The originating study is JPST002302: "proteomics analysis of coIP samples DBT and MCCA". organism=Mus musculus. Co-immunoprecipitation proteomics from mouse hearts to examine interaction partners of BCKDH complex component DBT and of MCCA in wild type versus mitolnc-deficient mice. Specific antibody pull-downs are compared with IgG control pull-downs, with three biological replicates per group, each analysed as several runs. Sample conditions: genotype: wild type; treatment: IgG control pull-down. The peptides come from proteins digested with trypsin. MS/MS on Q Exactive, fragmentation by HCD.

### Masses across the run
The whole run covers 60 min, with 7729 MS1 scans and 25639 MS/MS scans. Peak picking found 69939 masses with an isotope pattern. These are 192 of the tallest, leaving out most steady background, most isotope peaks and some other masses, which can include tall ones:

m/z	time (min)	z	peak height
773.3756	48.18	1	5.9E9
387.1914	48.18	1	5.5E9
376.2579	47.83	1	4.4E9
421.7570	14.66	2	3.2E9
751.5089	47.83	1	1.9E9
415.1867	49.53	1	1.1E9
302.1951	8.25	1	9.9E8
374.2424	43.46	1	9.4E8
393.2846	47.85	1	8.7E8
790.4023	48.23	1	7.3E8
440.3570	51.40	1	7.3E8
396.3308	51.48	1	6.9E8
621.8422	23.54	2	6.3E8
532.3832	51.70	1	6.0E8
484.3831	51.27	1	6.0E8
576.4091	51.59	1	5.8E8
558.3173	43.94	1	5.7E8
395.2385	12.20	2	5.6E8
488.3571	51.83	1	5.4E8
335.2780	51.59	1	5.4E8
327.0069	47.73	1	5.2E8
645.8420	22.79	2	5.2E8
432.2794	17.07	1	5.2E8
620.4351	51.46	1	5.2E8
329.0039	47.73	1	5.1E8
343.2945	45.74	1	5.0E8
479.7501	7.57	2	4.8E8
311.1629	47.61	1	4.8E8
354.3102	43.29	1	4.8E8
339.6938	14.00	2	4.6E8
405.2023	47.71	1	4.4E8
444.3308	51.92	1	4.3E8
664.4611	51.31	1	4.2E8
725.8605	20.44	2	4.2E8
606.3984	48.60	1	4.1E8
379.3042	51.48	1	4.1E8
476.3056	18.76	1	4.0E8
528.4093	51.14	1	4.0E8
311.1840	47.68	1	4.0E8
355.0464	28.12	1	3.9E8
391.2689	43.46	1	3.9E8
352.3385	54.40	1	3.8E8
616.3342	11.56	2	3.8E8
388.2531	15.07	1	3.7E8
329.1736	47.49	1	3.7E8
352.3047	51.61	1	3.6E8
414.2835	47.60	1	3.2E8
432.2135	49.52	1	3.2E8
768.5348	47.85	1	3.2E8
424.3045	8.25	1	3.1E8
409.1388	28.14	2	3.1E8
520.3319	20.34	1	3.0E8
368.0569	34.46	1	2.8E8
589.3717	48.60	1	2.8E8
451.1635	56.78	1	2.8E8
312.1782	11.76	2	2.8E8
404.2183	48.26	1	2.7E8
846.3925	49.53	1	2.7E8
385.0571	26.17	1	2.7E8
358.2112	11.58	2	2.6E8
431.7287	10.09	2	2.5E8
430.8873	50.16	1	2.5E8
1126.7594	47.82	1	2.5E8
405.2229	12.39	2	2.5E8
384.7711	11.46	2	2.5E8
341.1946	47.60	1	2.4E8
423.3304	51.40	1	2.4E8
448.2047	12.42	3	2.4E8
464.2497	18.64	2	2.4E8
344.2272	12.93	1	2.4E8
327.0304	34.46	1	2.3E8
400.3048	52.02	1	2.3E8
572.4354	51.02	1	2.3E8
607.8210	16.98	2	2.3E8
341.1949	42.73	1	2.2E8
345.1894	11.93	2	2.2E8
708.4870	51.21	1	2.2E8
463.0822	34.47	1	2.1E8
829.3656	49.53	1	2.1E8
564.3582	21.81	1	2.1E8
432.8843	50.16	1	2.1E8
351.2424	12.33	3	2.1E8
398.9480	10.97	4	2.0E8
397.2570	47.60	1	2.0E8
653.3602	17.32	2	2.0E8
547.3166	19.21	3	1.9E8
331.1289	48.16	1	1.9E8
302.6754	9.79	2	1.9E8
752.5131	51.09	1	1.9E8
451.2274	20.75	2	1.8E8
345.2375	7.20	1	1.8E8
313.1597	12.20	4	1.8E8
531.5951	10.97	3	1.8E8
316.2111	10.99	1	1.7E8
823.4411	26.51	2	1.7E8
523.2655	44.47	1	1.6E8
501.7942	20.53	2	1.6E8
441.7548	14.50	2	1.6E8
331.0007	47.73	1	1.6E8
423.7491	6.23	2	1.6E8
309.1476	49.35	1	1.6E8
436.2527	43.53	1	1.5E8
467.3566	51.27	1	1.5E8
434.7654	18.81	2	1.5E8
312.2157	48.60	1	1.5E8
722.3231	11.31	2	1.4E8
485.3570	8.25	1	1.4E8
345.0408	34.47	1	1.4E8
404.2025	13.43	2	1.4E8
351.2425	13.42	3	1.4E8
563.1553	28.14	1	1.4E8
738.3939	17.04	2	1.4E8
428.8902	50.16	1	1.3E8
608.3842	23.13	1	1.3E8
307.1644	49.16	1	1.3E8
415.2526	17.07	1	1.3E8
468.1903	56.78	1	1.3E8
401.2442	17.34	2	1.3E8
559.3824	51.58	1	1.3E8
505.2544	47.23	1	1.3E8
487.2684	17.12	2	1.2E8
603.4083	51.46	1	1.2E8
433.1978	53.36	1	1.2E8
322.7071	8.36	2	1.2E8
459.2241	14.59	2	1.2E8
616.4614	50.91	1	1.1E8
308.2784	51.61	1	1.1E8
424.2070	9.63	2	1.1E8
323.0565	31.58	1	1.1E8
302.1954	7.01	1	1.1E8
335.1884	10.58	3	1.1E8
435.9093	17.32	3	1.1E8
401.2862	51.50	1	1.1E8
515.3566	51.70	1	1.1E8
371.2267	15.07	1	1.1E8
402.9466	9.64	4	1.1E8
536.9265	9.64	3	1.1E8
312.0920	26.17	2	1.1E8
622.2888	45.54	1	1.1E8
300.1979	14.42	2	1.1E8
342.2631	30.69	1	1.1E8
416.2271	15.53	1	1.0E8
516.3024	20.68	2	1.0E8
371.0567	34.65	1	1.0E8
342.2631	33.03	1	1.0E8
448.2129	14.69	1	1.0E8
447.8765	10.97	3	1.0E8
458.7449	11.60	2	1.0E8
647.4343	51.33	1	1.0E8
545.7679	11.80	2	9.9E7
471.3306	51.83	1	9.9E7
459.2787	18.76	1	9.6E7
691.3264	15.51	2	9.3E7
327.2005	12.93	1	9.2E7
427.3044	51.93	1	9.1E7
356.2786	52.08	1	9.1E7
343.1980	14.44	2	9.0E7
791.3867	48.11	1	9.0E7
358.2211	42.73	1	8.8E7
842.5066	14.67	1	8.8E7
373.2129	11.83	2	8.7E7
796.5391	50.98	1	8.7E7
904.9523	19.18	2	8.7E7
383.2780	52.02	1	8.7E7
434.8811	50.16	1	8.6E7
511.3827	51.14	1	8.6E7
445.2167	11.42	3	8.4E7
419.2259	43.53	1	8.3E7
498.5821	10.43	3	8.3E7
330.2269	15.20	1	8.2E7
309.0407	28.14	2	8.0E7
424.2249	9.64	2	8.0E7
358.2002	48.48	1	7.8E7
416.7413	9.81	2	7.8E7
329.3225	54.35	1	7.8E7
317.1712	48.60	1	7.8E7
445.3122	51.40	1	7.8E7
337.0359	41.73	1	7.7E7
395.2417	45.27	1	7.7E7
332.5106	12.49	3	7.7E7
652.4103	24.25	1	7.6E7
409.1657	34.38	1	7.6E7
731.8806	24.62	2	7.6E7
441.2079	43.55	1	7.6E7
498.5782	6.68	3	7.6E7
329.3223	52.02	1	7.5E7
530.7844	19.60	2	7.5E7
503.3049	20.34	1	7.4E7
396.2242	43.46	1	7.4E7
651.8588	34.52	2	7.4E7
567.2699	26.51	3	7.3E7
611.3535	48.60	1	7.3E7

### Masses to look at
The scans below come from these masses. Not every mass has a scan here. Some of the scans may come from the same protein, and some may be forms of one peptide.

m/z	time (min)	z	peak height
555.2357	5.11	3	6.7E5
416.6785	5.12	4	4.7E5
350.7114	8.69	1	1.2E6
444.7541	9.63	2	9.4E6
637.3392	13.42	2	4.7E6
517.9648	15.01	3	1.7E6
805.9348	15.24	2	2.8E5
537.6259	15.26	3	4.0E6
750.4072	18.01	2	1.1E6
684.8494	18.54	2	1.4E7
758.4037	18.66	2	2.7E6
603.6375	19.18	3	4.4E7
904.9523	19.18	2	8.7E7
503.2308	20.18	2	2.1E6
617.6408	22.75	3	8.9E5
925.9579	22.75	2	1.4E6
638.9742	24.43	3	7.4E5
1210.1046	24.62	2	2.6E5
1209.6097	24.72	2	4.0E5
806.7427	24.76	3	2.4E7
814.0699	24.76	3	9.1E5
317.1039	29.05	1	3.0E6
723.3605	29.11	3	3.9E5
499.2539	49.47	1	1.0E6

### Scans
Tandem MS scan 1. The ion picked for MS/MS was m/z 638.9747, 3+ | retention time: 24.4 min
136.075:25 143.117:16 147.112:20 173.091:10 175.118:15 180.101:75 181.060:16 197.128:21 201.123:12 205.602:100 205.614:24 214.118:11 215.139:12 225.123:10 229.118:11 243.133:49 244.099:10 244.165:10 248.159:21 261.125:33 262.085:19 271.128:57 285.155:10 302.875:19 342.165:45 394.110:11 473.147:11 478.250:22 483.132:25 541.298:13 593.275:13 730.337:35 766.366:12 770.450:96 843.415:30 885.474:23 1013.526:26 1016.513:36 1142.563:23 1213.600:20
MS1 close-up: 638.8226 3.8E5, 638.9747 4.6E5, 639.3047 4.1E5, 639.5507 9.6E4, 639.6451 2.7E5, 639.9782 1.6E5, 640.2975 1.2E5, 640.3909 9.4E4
Possible sequences:
1. (+42.01)-VEAVNM(+15.99)AEGIIHDTETK	fairly high, 90%
Peak assignments: 147.112 [y1] | 180.101 [y3-H2O(2+)] | 214.118 [int(VN)] | 243.133 [a2] | 248.159 [y2] | 262.085 [int(NM(+15.99))] | 271.128 [b2] | 285.155 [int(AVN)] | 342.165 [b3] | 478.250 [y4] | 593.275 [y5] | 730.337 [y6] | 843.415 [y7] | 1013.526 [y9] | 1142.563 [y10] | 1213.600 [y11]

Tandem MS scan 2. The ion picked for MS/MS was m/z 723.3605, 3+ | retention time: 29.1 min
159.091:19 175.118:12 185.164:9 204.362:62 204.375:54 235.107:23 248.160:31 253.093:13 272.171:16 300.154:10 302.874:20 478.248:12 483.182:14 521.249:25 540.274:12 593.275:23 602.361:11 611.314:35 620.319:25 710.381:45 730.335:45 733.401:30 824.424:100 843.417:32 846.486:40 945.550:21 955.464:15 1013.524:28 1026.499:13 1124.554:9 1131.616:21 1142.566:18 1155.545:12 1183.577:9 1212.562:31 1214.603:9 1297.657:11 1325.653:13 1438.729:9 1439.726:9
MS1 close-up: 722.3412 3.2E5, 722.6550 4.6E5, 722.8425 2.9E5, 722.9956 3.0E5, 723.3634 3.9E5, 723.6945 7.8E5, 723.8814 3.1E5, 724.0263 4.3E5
Possible sequences:
1. (+26.02)-ERVEAVNMAEGIIHDTETK	very low, 30%
2. other	medium, 70%
Peak assignments: 248.160 [y2] | 253.093 [int(HD)] | 300.154 [int(VEA)] | 478.248 [y4] | 483.182 [int(HDTE)] | 540.274 [b4] | 593.275 [y5] | 611.314 [b5] | 710.381 [b6] | 730.335 [y6] | 824.424 [b7] | 843.417 [y7] | 955.464 [b8] | 1013.524 [y9] | 1026.499 [b9] | 1124.554 [y10-H2O] | 1142.566 [y10] | 1155.545 [b10] | 1212.562 [b11] | 1297.657 [a12] | 1325.653 [b12] | 1438.729 [b13] | 1439.726 [b13 13C]

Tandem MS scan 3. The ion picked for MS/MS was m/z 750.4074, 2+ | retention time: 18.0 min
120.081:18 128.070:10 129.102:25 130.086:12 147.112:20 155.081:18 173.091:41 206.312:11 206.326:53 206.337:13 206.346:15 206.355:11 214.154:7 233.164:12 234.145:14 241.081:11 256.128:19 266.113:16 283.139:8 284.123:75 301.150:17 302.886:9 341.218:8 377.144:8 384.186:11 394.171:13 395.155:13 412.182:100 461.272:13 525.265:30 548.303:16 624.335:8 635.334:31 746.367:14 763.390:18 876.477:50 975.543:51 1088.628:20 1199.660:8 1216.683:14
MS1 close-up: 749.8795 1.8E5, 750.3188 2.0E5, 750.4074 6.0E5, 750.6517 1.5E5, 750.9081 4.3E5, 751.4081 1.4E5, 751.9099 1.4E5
Possible sequences:
1. (+26.02)-EQQIVIQSSGGLSK	fairly high, 85%
2. other	very low, 15%
Peak assignments: 128.070 [a1] | 129.102 [y1-H2O] | 130.086 [y1-NH3] | 147.112 [y1] | 234.145 [y2] | 256.128 [a2] | 266.113 [b2-H2O] | 284.123 [b2] | 341.218 [int(QIV)] | 384.186 [a3] | 394.171 [b3-H2O] | 395.155 [b3-NH3] | 412.182 [b3] | 461.272 [y5] | 525.265 [b4] | 548.303 [y6] | 624.335 [b5] | 635.334 [y7] | 746.367 [y8-NH3] | 763.390 [y8] | 876.477 [y9] | 975.543 [y10] | 1088.628 [y11] | 1199.660 [y12-NH3] | 1216.683 [y12]

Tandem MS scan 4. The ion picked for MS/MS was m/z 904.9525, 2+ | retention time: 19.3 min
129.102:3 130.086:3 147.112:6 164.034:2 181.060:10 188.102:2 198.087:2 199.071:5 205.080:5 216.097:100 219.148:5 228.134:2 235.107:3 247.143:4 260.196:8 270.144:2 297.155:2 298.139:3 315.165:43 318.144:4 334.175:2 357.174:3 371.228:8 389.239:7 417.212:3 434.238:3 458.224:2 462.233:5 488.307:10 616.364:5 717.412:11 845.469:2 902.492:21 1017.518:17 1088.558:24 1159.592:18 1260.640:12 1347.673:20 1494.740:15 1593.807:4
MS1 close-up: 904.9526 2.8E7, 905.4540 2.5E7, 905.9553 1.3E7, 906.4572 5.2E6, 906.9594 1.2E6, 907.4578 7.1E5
Possible sequences:
1. SQVFSTAADGQTQVEIK	high, 99%
Peak assignments: 129.102 [y1-H2O] | 130.086 [y1-NH3] | 147.112 [y1] | 188.102 [a2] | 198.087 [b2-H2O] | 199.071 [b2-NH3] | 216.097 [b2] | 219.148 [int(VF-CO)] | 228.134 [int(QV)] | 235.107 [int(FS)] | 247.143 [int(VF)] | 260.196 [y2] | 297.155 [b3-H2O] | 298.139 [b3-NH3] | 315.165 [b3] | 334.175 [int(VFS)] | 357.174 [int(QVE)] | 371.228 [y3-H2O] | 389.239 [y3] | 434.238 [a4] | 458.224 [int(TQVE)] | 462.233 [b4] | 488.307 [y4] | 616.364 [y5] | 717.412 [y6] | 845.469 [y7] | 902.492 [y8] | 1017.518 [y9] | 1088.558 [y10] | 1159.592 [y11] | 1260.640 [y12] | 1347.673 [y13] | 1494.740 [y14] | 1593.807 [y15]

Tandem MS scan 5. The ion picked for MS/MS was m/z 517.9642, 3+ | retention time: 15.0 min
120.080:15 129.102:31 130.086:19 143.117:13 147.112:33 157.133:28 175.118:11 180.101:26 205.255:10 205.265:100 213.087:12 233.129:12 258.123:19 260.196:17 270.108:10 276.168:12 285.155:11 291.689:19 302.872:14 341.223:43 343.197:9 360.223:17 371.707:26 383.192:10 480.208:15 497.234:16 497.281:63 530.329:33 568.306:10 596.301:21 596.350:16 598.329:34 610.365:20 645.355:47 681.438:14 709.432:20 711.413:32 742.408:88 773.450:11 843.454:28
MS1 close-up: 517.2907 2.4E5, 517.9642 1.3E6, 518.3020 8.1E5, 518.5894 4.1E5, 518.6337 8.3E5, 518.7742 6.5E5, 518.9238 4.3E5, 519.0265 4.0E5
Possible sequences:
1. RKPDIVTPN(+0.98)GLNVK	high, 99%
Peak assignments: 129.102 [y1-H2O] | 130.086 [y1-NH3] | 147.112 [y1] | 213.087 [int(PD)] | 270.108 [int(PN(+0.98)G)] | 285.155 [int(GLN)] | 343.197 [y3-NH3] | 360.223 [y3] | 371.707 [y7(2+)] | 383.192 [int(PN(+0.98)GL)] | 497.234 [int(PN(+0.98)GLN)] | 497.281 [b4] | 530.329 [y5] | 596.301 [int(PN(+0.98)GLNV)] | 610.365 [b5] | 645.355 [y6] | 681.438 [a6] | 709.432 [b6] | 742.408 [y7] | 843.454 [y8]

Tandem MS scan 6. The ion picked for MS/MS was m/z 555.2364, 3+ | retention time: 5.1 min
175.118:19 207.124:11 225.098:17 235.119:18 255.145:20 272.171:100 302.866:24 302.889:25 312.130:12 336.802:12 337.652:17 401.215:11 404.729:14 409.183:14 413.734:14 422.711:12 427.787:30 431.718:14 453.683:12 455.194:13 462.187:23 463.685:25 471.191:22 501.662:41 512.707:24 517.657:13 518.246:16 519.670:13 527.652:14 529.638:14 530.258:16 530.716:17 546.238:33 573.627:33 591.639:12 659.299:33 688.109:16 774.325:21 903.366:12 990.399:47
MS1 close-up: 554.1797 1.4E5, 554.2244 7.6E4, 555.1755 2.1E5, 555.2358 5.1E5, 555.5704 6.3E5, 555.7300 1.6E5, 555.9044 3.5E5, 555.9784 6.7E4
Possible sequences:
1. HSSPHQSEDEEEPR	high, 99%
Peak assignments: 175.118 [y1] | 207.124 [int(PH-CO)] | 225.098 [b2] | 235.119 [int(PH)] | 255.145 [y2-NH3] | 272.171 [y2] | 312.130 [b3] | 337.652 [b6(2+)] | 401.215 [y3] | 409.183 [b4] | 518.246 [a5] | 530.258 [y4] | 546.238 [b5] | 659.299 [y5] | 774.325 [y6] | 903.366 [y7] | 990.399 [y8]

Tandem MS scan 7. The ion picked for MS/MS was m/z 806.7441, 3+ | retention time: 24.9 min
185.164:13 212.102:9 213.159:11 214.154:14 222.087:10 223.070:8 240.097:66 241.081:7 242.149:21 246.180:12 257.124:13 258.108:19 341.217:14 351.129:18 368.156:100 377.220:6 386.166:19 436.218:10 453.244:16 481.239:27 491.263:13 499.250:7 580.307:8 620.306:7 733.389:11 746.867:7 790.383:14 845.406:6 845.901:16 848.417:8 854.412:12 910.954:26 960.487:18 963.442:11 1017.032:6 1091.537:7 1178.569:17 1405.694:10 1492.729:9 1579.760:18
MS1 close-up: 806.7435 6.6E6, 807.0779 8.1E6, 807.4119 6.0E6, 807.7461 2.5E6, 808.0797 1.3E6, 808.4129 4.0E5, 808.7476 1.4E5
Possible sequences:
1. EQQIVIQSSGGLSKDDIENMVK	high, 99%
Peak assignments: 185.164 [int(IV-CO)] | 213.159 [int(IV)] | 214.154 [int(QI-CO)] | 240.097 [b2-H2O] | 241.081 [b2-NH3] | 242.149 [int(QI)] | 246.180 [y2] | 257.124 [int(QQ)] | 258.108 [b2] | 341.217 [int(QIV)] | 368.156 [b3-H2O] | 377.220 [y3] | 386.166 [b3] | 481.239 [b4-H2O] | 491.263 [y4] | 499.250 [b4] | 580.307 [b5-H2O] | 620.306 [y5] | 733.389 [y6] | 746.867 [y14(2+)] | 790.383 [y15(2+)] | 845.406 [y16-H2O(2+)] | 845.901 [y16-NH3(2+)] | 848.417 [y7] | 854.412 [y16(2+)] | 910.954 [y17(2+)] | 960.487 [y18(2+)] | 963.442 [y8] | 1017.032 [y19(2+)] | 1091.537 [y9] | 1178.569 [y10] | 1405.694 [y13] | 1492.729 [y14] | 1579.760 [y15]

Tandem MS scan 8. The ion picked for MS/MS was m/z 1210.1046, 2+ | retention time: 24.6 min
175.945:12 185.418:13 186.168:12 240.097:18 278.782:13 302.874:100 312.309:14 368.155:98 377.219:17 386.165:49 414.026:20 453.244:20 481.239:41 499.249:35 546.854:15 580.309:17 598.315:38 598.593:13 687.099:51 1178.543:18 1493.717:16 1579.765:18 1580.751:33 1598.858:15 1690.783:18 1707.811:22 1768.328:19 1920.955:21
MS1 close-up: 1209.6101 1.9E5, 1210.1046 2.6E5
Compared with scan 7, this peptide measures about 0.98 Da heavier. Recurring here: that scan's b3, b4 and y3. Shifted by that mass: that scan's y14 to 1493.717, y15 to 1580.751.
Possible sequences:
1. EQQIVIQSSGGLSKDDIEN(+0.98)MVK	medium, 75%
2. other	very low, 25%
Peak assignments: 240.097 [b2-H2O] | 368.155 [b3-H2O] | 377.219 [y3] | 386.165 [b3] | 481.239 [b4-H2O] | 499.249 [b4] | 580.309 [b5-H2O] | 598.315 [b5] | 1493.717 [y14] | 1580.751 [y15] | 1690.783 [y16-H2O] | 1920.955 [y18]

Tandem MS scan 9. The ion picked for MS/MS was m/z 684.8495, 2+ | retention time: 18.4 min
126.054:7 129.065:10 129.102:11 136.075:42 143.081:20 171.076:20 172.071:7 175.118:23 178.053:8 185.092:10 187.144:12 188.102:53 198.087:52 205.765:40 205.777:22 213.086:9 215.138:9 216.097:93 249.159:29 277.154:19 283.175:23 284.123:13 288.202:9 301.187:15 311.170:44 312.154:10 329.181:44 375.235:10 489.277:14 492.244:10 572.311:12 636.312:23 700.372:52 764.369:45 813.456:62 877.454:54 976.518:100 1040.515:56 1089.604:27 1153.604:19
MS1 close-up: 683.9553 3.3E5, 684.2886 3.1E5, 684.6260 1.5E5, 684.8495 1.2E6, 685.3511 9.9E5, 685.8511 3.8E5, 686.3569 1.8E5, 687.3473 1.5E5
Possible sequences:
1. NTLYPQM(+31.99)SKVR	low, 40%
2. other	low, 60%
Peak assignments: 136.075 [imm. Y] | 175.118 [y1] | 187.144 [int(TL-CO)] | 188.102 [a2] | 198.087 [b2-H2O] | 215.138 [int(TL)] | 216.097 [b2] | 249.159 [int(LY-CO)] | 277.154 [int(LY)] | 301.187 [a3] | 311.170 [b3-H2O] | 312.154 [b3-NH3] | 329.181 [b3] | 492.244 [b4] | 877.454 [y7] | 1040.515 [y8] | 1153.604 [y9]

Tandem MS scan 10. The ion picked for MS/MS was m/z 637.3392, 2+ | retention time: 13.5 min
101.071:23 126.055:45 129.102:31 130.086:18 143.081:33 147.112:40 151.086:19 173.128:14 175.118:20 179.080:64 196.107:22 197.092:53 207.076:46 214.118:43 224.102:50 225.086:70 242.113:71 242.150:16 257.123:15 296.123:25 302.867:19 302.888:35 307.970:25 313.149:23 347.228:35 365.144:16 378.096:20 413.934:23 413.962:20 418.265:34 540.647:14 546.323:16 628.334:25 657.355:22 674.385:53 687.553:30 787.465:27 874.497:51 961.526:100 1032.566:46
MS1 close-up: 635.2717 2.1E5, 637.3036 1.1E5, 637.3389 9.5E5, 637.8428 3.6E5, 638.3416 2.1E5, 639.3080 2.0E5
Possible sequences:
1. (+42.01)-QAASSLQQASLK	very low, 35%
2. other	medium, 65%
Peak assignments: 101.071 [imm. Q] | 129.102 [y1-H2O] | 130.086 [y1-NH3] | 143.081 [a1] | 147.112 [y1] | 214.118 [a2] | 224.102 [b2-H2O] | 225.086 [b2-NH3] | 242.113 [b2] | 242.150 [int(LQ)] | 257.123 [int(QQ)] | 296.123 [b3-NH3] | 313.149 [b3] | 347.228 [y3] | 418.265 [y4] | 546.323 [y5] | 628.334 [prec-H2O(2+)] | 657.355 [y6-NH3] | 674.385 [y6] | 787.465 [y7] | 874.497 [y8] | 961.526 [y9] | 1032.566 [y10]

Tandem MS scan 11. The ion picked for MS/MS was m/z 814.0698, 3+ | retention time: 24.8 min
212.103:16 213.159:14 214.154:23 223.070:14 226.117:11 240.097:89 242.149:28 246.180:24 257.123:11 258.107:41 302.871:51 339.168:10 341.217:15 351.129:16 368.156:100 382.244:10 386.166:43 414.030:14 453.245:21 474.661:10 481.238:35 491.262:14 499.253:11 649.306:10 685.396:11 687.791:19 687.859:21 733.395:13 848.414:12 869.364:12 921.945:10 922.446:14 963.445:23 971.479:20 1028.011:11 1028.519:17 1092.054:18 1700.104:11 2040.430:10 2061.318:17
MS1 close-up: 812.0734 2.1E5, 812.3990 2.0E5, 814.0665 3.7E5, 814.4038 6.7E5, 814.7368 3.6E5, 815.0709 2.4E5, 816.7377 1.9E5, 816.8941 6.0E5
Possible sequences:
1. EQQIVIQSSGGLSKDDIENMVK and a sodium ion in place of a proton (+21.982 Da), position not fixed by the fragments	low, 40%
2. other	low, 60%
Peak assignments: 213.159 [int(IV)] | 214.154 [int(QI-CO)] | 240.097 [b2-H2O] | 242.149 [int(QI)] | 246.180 [y2] | 257.123 [int(QQ)] | 258.107 [b2] | 341.217 [int(QIV)] | 368.156 [b3-H2O] | 386.166 [b3] | 481.238 [b4-H2O] | 491.262 [y4] | 499.253 [b4] | 733.395 [y6] | 848.414 [y7] | 921.945 [y17(2+)] | 922.446 [y17(2+) 13C] | 971.479 [y18(2+)] | 1028.011 [y19(2+)] | 1028.519 [y19(2+) 13C] | 1092.054 [y20(2+)]

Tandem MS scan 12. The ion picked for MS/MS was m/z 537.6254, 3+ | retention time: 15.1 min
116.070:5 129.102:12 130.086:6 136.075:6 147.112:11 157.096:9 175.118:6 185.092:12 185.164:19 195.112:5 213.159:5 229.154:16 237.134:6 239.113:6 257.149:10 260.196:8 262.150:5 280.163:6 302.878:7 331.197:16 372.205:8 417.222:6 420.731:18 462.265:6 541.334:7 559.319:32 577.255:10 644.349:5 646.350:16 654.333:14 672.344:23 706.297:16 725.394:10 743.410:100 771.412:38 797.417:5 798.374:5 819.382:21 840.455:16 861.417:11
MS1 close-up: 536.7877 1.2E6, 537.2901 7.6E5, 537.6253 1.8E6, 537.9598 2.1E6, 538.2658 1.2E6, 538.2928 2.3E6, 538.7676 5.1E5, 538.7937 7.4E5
Possible sequences:
1. YPRPASVPPSPSLSR	high, 99%
Peak assignments: 136.075 [imm. Y] | 157.096 [int(PS-CO)] | 175.118 [y1] | 185.092 [int(PS)] | 195.112 [int(PP)] | 262.150 [y2] | 280.163 [y5(2+)] | 372.205 [y7(2+)] | 417.222 [b3] | 420.731 [y8(2+)] | 462.265 [y4] | 559.319 [y5] | 644.349 [a6] | 646.350 [y6] | 654.333 [b6-H2O] | 672.344 [b6] | 725.394 [y7-H2O] | 771.412 [b7] | 840.455 [y8]

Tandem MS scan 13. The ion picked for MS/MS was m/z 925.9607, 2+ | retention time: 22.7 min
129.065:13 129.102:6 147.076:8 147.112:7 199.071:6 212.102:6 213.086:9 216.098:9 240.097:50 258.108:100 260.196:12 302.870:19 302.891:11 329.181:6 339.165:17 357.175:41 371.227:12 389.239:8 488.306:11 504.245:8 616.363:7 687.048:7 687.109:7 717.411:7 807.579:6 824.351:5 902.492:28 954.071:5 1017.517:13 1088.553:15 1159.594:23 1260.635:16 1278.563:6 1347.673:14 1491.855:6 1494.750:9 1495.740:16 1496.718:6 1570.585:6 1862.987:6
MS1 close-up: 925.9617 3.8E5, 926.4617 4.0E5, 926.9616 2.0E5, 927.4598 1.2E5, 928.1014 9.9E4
Against scan 4, this peptide measures about 42.02 Da heavier. Recurring here: scan 4's y6, y8, y9, y10, y11, y12, y13 and y14. Shifted by that mass: that scan's b2 to 258.108, b3 to 357.175, b4 to 504.245.
Possible sequences:
1. (+42.01)-SQVFSTAADGQTQVEIK	fairly high, 90%
Peak assignments: 129.102 [y1-H2O] | 147.112 [y1] | 240.097 [b2-H2O] | 258.108 [b2] | 260.196 [y2] | 329.181 [a3] | 339.165 [b3-H2O] | 357.175 [b3] | 371.227 [y3-H2O] | 389.239 [y3] | 488.306 [y4] | 504.245 [b4] | 616.363 [y5] | 717.411 [y6] | 902.492 [y8] | 1017.517 [y9] | 1088.553 [y10] | 1159.594 [y11] | 1260.635 [y12] | 1347.673 [y13] | 1494.750 [y14]

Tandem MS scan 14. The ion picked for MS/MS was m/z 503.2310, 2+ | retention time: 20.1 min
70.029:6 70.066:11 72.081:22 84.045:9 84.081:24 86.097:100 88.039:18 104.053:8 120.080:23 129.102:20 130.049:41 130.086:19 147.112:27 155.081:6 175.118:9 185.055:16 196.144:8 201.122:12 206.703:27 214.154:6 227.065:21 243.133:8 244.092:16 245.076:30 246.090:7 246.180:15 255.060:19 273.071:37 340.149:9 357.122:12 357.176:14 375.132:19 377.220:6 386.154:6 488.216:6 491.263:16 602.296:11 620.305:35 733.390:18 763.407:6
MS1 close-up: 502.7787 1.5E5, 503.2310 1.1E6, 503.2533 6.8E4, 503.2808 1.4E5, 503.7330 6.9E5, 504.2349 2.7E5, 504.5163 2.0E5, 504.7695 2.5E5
Compared with scan 7, the neutral mass is about 1412.76 Da lighter. Shared peaks include that scan's y2, y3, y4, y5 and y6.
Possible sequences:
1. (+42.01)-DDIENMVK	fairly high, 85%
2. other	very low, 15%
Peak assignments: 72.081 [imm. V] | 84.045 [imm. E-H2O] | 84.081 [imm. K-NH3] | 86.097 [imm. L/I] | 88.039 [imm. D] | 104.053 [imm. M] | 129.102 [y1-H2O] | 130.049 [a1] | 130.086 [y1-NH3] | 147.112 [y1] | 243.133 [int(IE)] | 244.092 [int(EN)] | 245.076 [a2] | 246.090 [int(NM)] | 246.180 [y2] | 255.060 [b2-H2O] | 273.071 [b2] | 357.122 [int(ENM-H2O)] | 357.176 [int(IEN)] | 375.132 [int(ENM)] | 377.220 [y3] | 386.154 [b3] | 488.216 [int(IENM)] | 491.263 [y4] | 602.296 [y5-H2O] | 620.305 [y5] | 733.390 [y6]

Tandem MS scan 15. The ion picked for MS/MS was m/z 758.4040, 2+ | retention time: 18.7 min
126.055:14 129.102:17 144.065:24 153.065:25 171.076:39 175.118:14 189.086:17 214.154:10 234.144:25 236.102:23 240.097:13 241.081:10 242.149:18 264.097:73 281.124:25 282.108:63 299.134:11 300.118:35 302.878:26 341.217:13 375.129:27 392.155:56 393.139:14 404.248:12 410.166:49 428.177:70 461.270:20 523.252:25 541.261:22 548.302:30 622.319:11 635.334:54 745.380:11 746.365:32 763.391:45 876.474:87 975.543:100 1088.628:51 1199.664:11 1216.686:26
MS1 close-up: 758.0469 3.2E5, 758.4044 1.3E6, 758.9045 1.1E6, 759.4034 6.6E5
Compared with scan 3, the neutral mass is about 15.99 Da heavier. Shared peaks include scan 3's y5, y6, y7, y8, y9, y10, y11 and y12. Moved by the same mass: that scan's b2 to 300.118, b3 to 428.177, b4 to 541.261.
Possible sequences:
1. (+42.01)-EQQIVIQSSGGLSK	medium, 75%
2. other	very low, 25%
Peak assignments: 129.102 [y1-H2O] | 144.065 [a1] | 214.154 [int(QI-CO)] | 234.144 [y2] | 242.149 [int(QI)] | 282.108 [b2-H2O] | 300.118 [b2] | 341.217 [int(QIV)] | 404.248 [y4] | 410.166 [b3-H2O] | 428.177 [b3] | 461.270 [y5] | 523.252 [b4-H2O] | 541.261 [b4] | 548.302 [y6] | 622.319 [b5-H2O] | 635.334 [y7] | 745.380 [y8-H2O] | 746.365 [y8-NH3] | 763.391 [y8] | 876.474 [y9] | 975.543 [y10] | 1088.628 [y11] | 1199.664 [y12-NH3] | 1216.686 [y12]

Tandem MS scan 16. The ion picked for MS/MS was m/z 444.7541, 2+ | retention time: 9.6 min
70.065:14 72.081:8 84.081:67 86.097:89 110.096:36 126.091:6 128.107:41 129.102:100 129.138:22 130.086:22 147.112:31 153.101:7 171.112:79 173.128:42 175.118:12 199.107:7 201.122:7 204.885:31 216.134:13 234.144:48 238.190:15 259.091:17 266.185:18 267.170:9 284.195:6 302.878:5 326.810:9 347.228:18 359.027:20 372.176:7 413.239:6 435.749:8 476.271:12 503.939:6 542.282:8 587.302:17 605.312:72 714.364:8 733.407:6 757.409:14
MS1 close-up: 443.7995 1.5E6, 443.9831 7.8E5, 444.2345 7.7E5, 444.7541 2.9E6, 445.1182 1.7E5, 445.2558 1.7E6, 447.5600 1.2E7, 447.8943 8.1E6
Possible sequences:
1. (+42.01)-LKEEISK	fairly high, 90%
Peak assignments: 84.081 [imm. K-NH3] | 86.097 [imm. L/I] | 128.107 [a1] | 129.102 [y1-H2O] | 130.086 [y1-NH3] | 147.112 [y1] | 173.128 [int(IS-CO)] | 201.122 [int(IS)] | 216.134 [y2-H2O] | 234.144 [y2] | 259.091 [int(EE)] | 266.185 [b2-H2O] | 267.170 [b2-NH3] | 284.195 [b2] | 347.228 [y3] | 372.176 [int(EEI)] | 413.239 [b3] | 435.749 [prec-H2O(2+)] | 476.271 [y4] | 542.282 [b4] | 587.302 [y5-H2O] | 605.312 [y5] | 733.407 [y6]

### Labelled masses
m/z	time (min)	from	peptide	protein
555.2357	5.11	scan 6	HSSPHQSEDEEEPR	Gys1
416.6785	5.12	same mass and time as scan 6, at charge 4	HSSPHQSEDEEEPR	Gys1
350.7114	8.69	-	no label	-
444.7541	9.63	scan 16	(+42.01)-LKEEISK	Hspa9
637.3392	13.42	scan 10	(+42.01)-QAASSLQQASLK (only a guess)	Hspa9, if the peptide is right
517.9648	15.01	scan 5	RKPDIVTPN(+0.98)GLNVK	Gys1
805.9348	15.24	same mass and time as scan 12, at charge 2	YPRPASVPPSPSLSR	Gys1
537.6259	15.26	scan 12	YPRPASVPPSPSLSR	Gys1
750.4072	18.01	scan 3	(+26.02)-EQQIVIQSSGGLSK	Hspa9
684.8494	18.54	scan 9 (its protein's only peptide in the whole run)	NTLYPQM(+31.99)SKVR (only a guess)	Ighv4-2, if the peptide is right (rests on one peptide)
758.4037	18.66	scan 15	(+42.01)-EQQIVIQSSGGLSK (uncertain)	Hspa9, if the peptide is right
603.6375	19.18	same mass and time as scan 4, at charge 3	SQVFSTAADGQTQVEIK	Hspa9
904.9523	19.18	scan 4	SQVFSTAADGQTQVEIK	Hspa9
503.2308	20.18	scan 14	(+42.01)-DDIENMVK	Hspa9
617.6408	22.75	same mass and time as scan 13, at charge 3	(+42.01)-SQVFSTAADGQTQVEIK	Hspa9
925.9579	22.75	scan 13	(+42.01)-SQVFSTAADGQTQVEIK	Hspa9
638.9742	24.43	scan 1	(+42.01)-VEAVNM(+15.99)AEGIIHDTETK	Hspa9
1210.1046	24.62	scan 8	EQQIVIQSSGGLSKDDIEN(+0.98)MVK (uncertain)	Hspa9, if the peptide is right
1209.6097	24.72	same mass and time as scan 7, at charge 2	EQQIVIQSSGGLSKDDIENMVK	Hspa9
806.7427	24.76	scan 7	EQQIVIQSSGGLSKDDIENMVK	Hspa9
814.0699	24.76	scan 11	EQQIVIQSSGGLSKDDIENMVK, carrying a sodium ion in place of a proton (+21.982 Da) at an undetermined site (only a guess)	Hspa9, if the peptide is right
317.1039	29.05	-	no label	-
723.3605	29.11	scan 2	(+26.02)-ERVEAVNMAEGIIHDTETK (only a guess)	Hspa9, if the peptide is right
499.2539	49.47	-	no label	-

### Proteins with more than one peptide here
- Scans 1, 3, 4, 7, 13, 14 and 16: 6 peptides of Stress-70 protein, mitochondrial (Hspa9, P38647). These scans cover residues 469-485, 542-563, 579-595 and 611-617 of its 679 residues. Scans 2, 8, 10, 11 and 15 may belong here too.
- Scans 5, 6 and 12: 3 peptides of Glycogen [starch] synthase, muscle (Gys1, Q9Z1E4). These scans cover residues 272-285 and 636-664 of its 738 residues.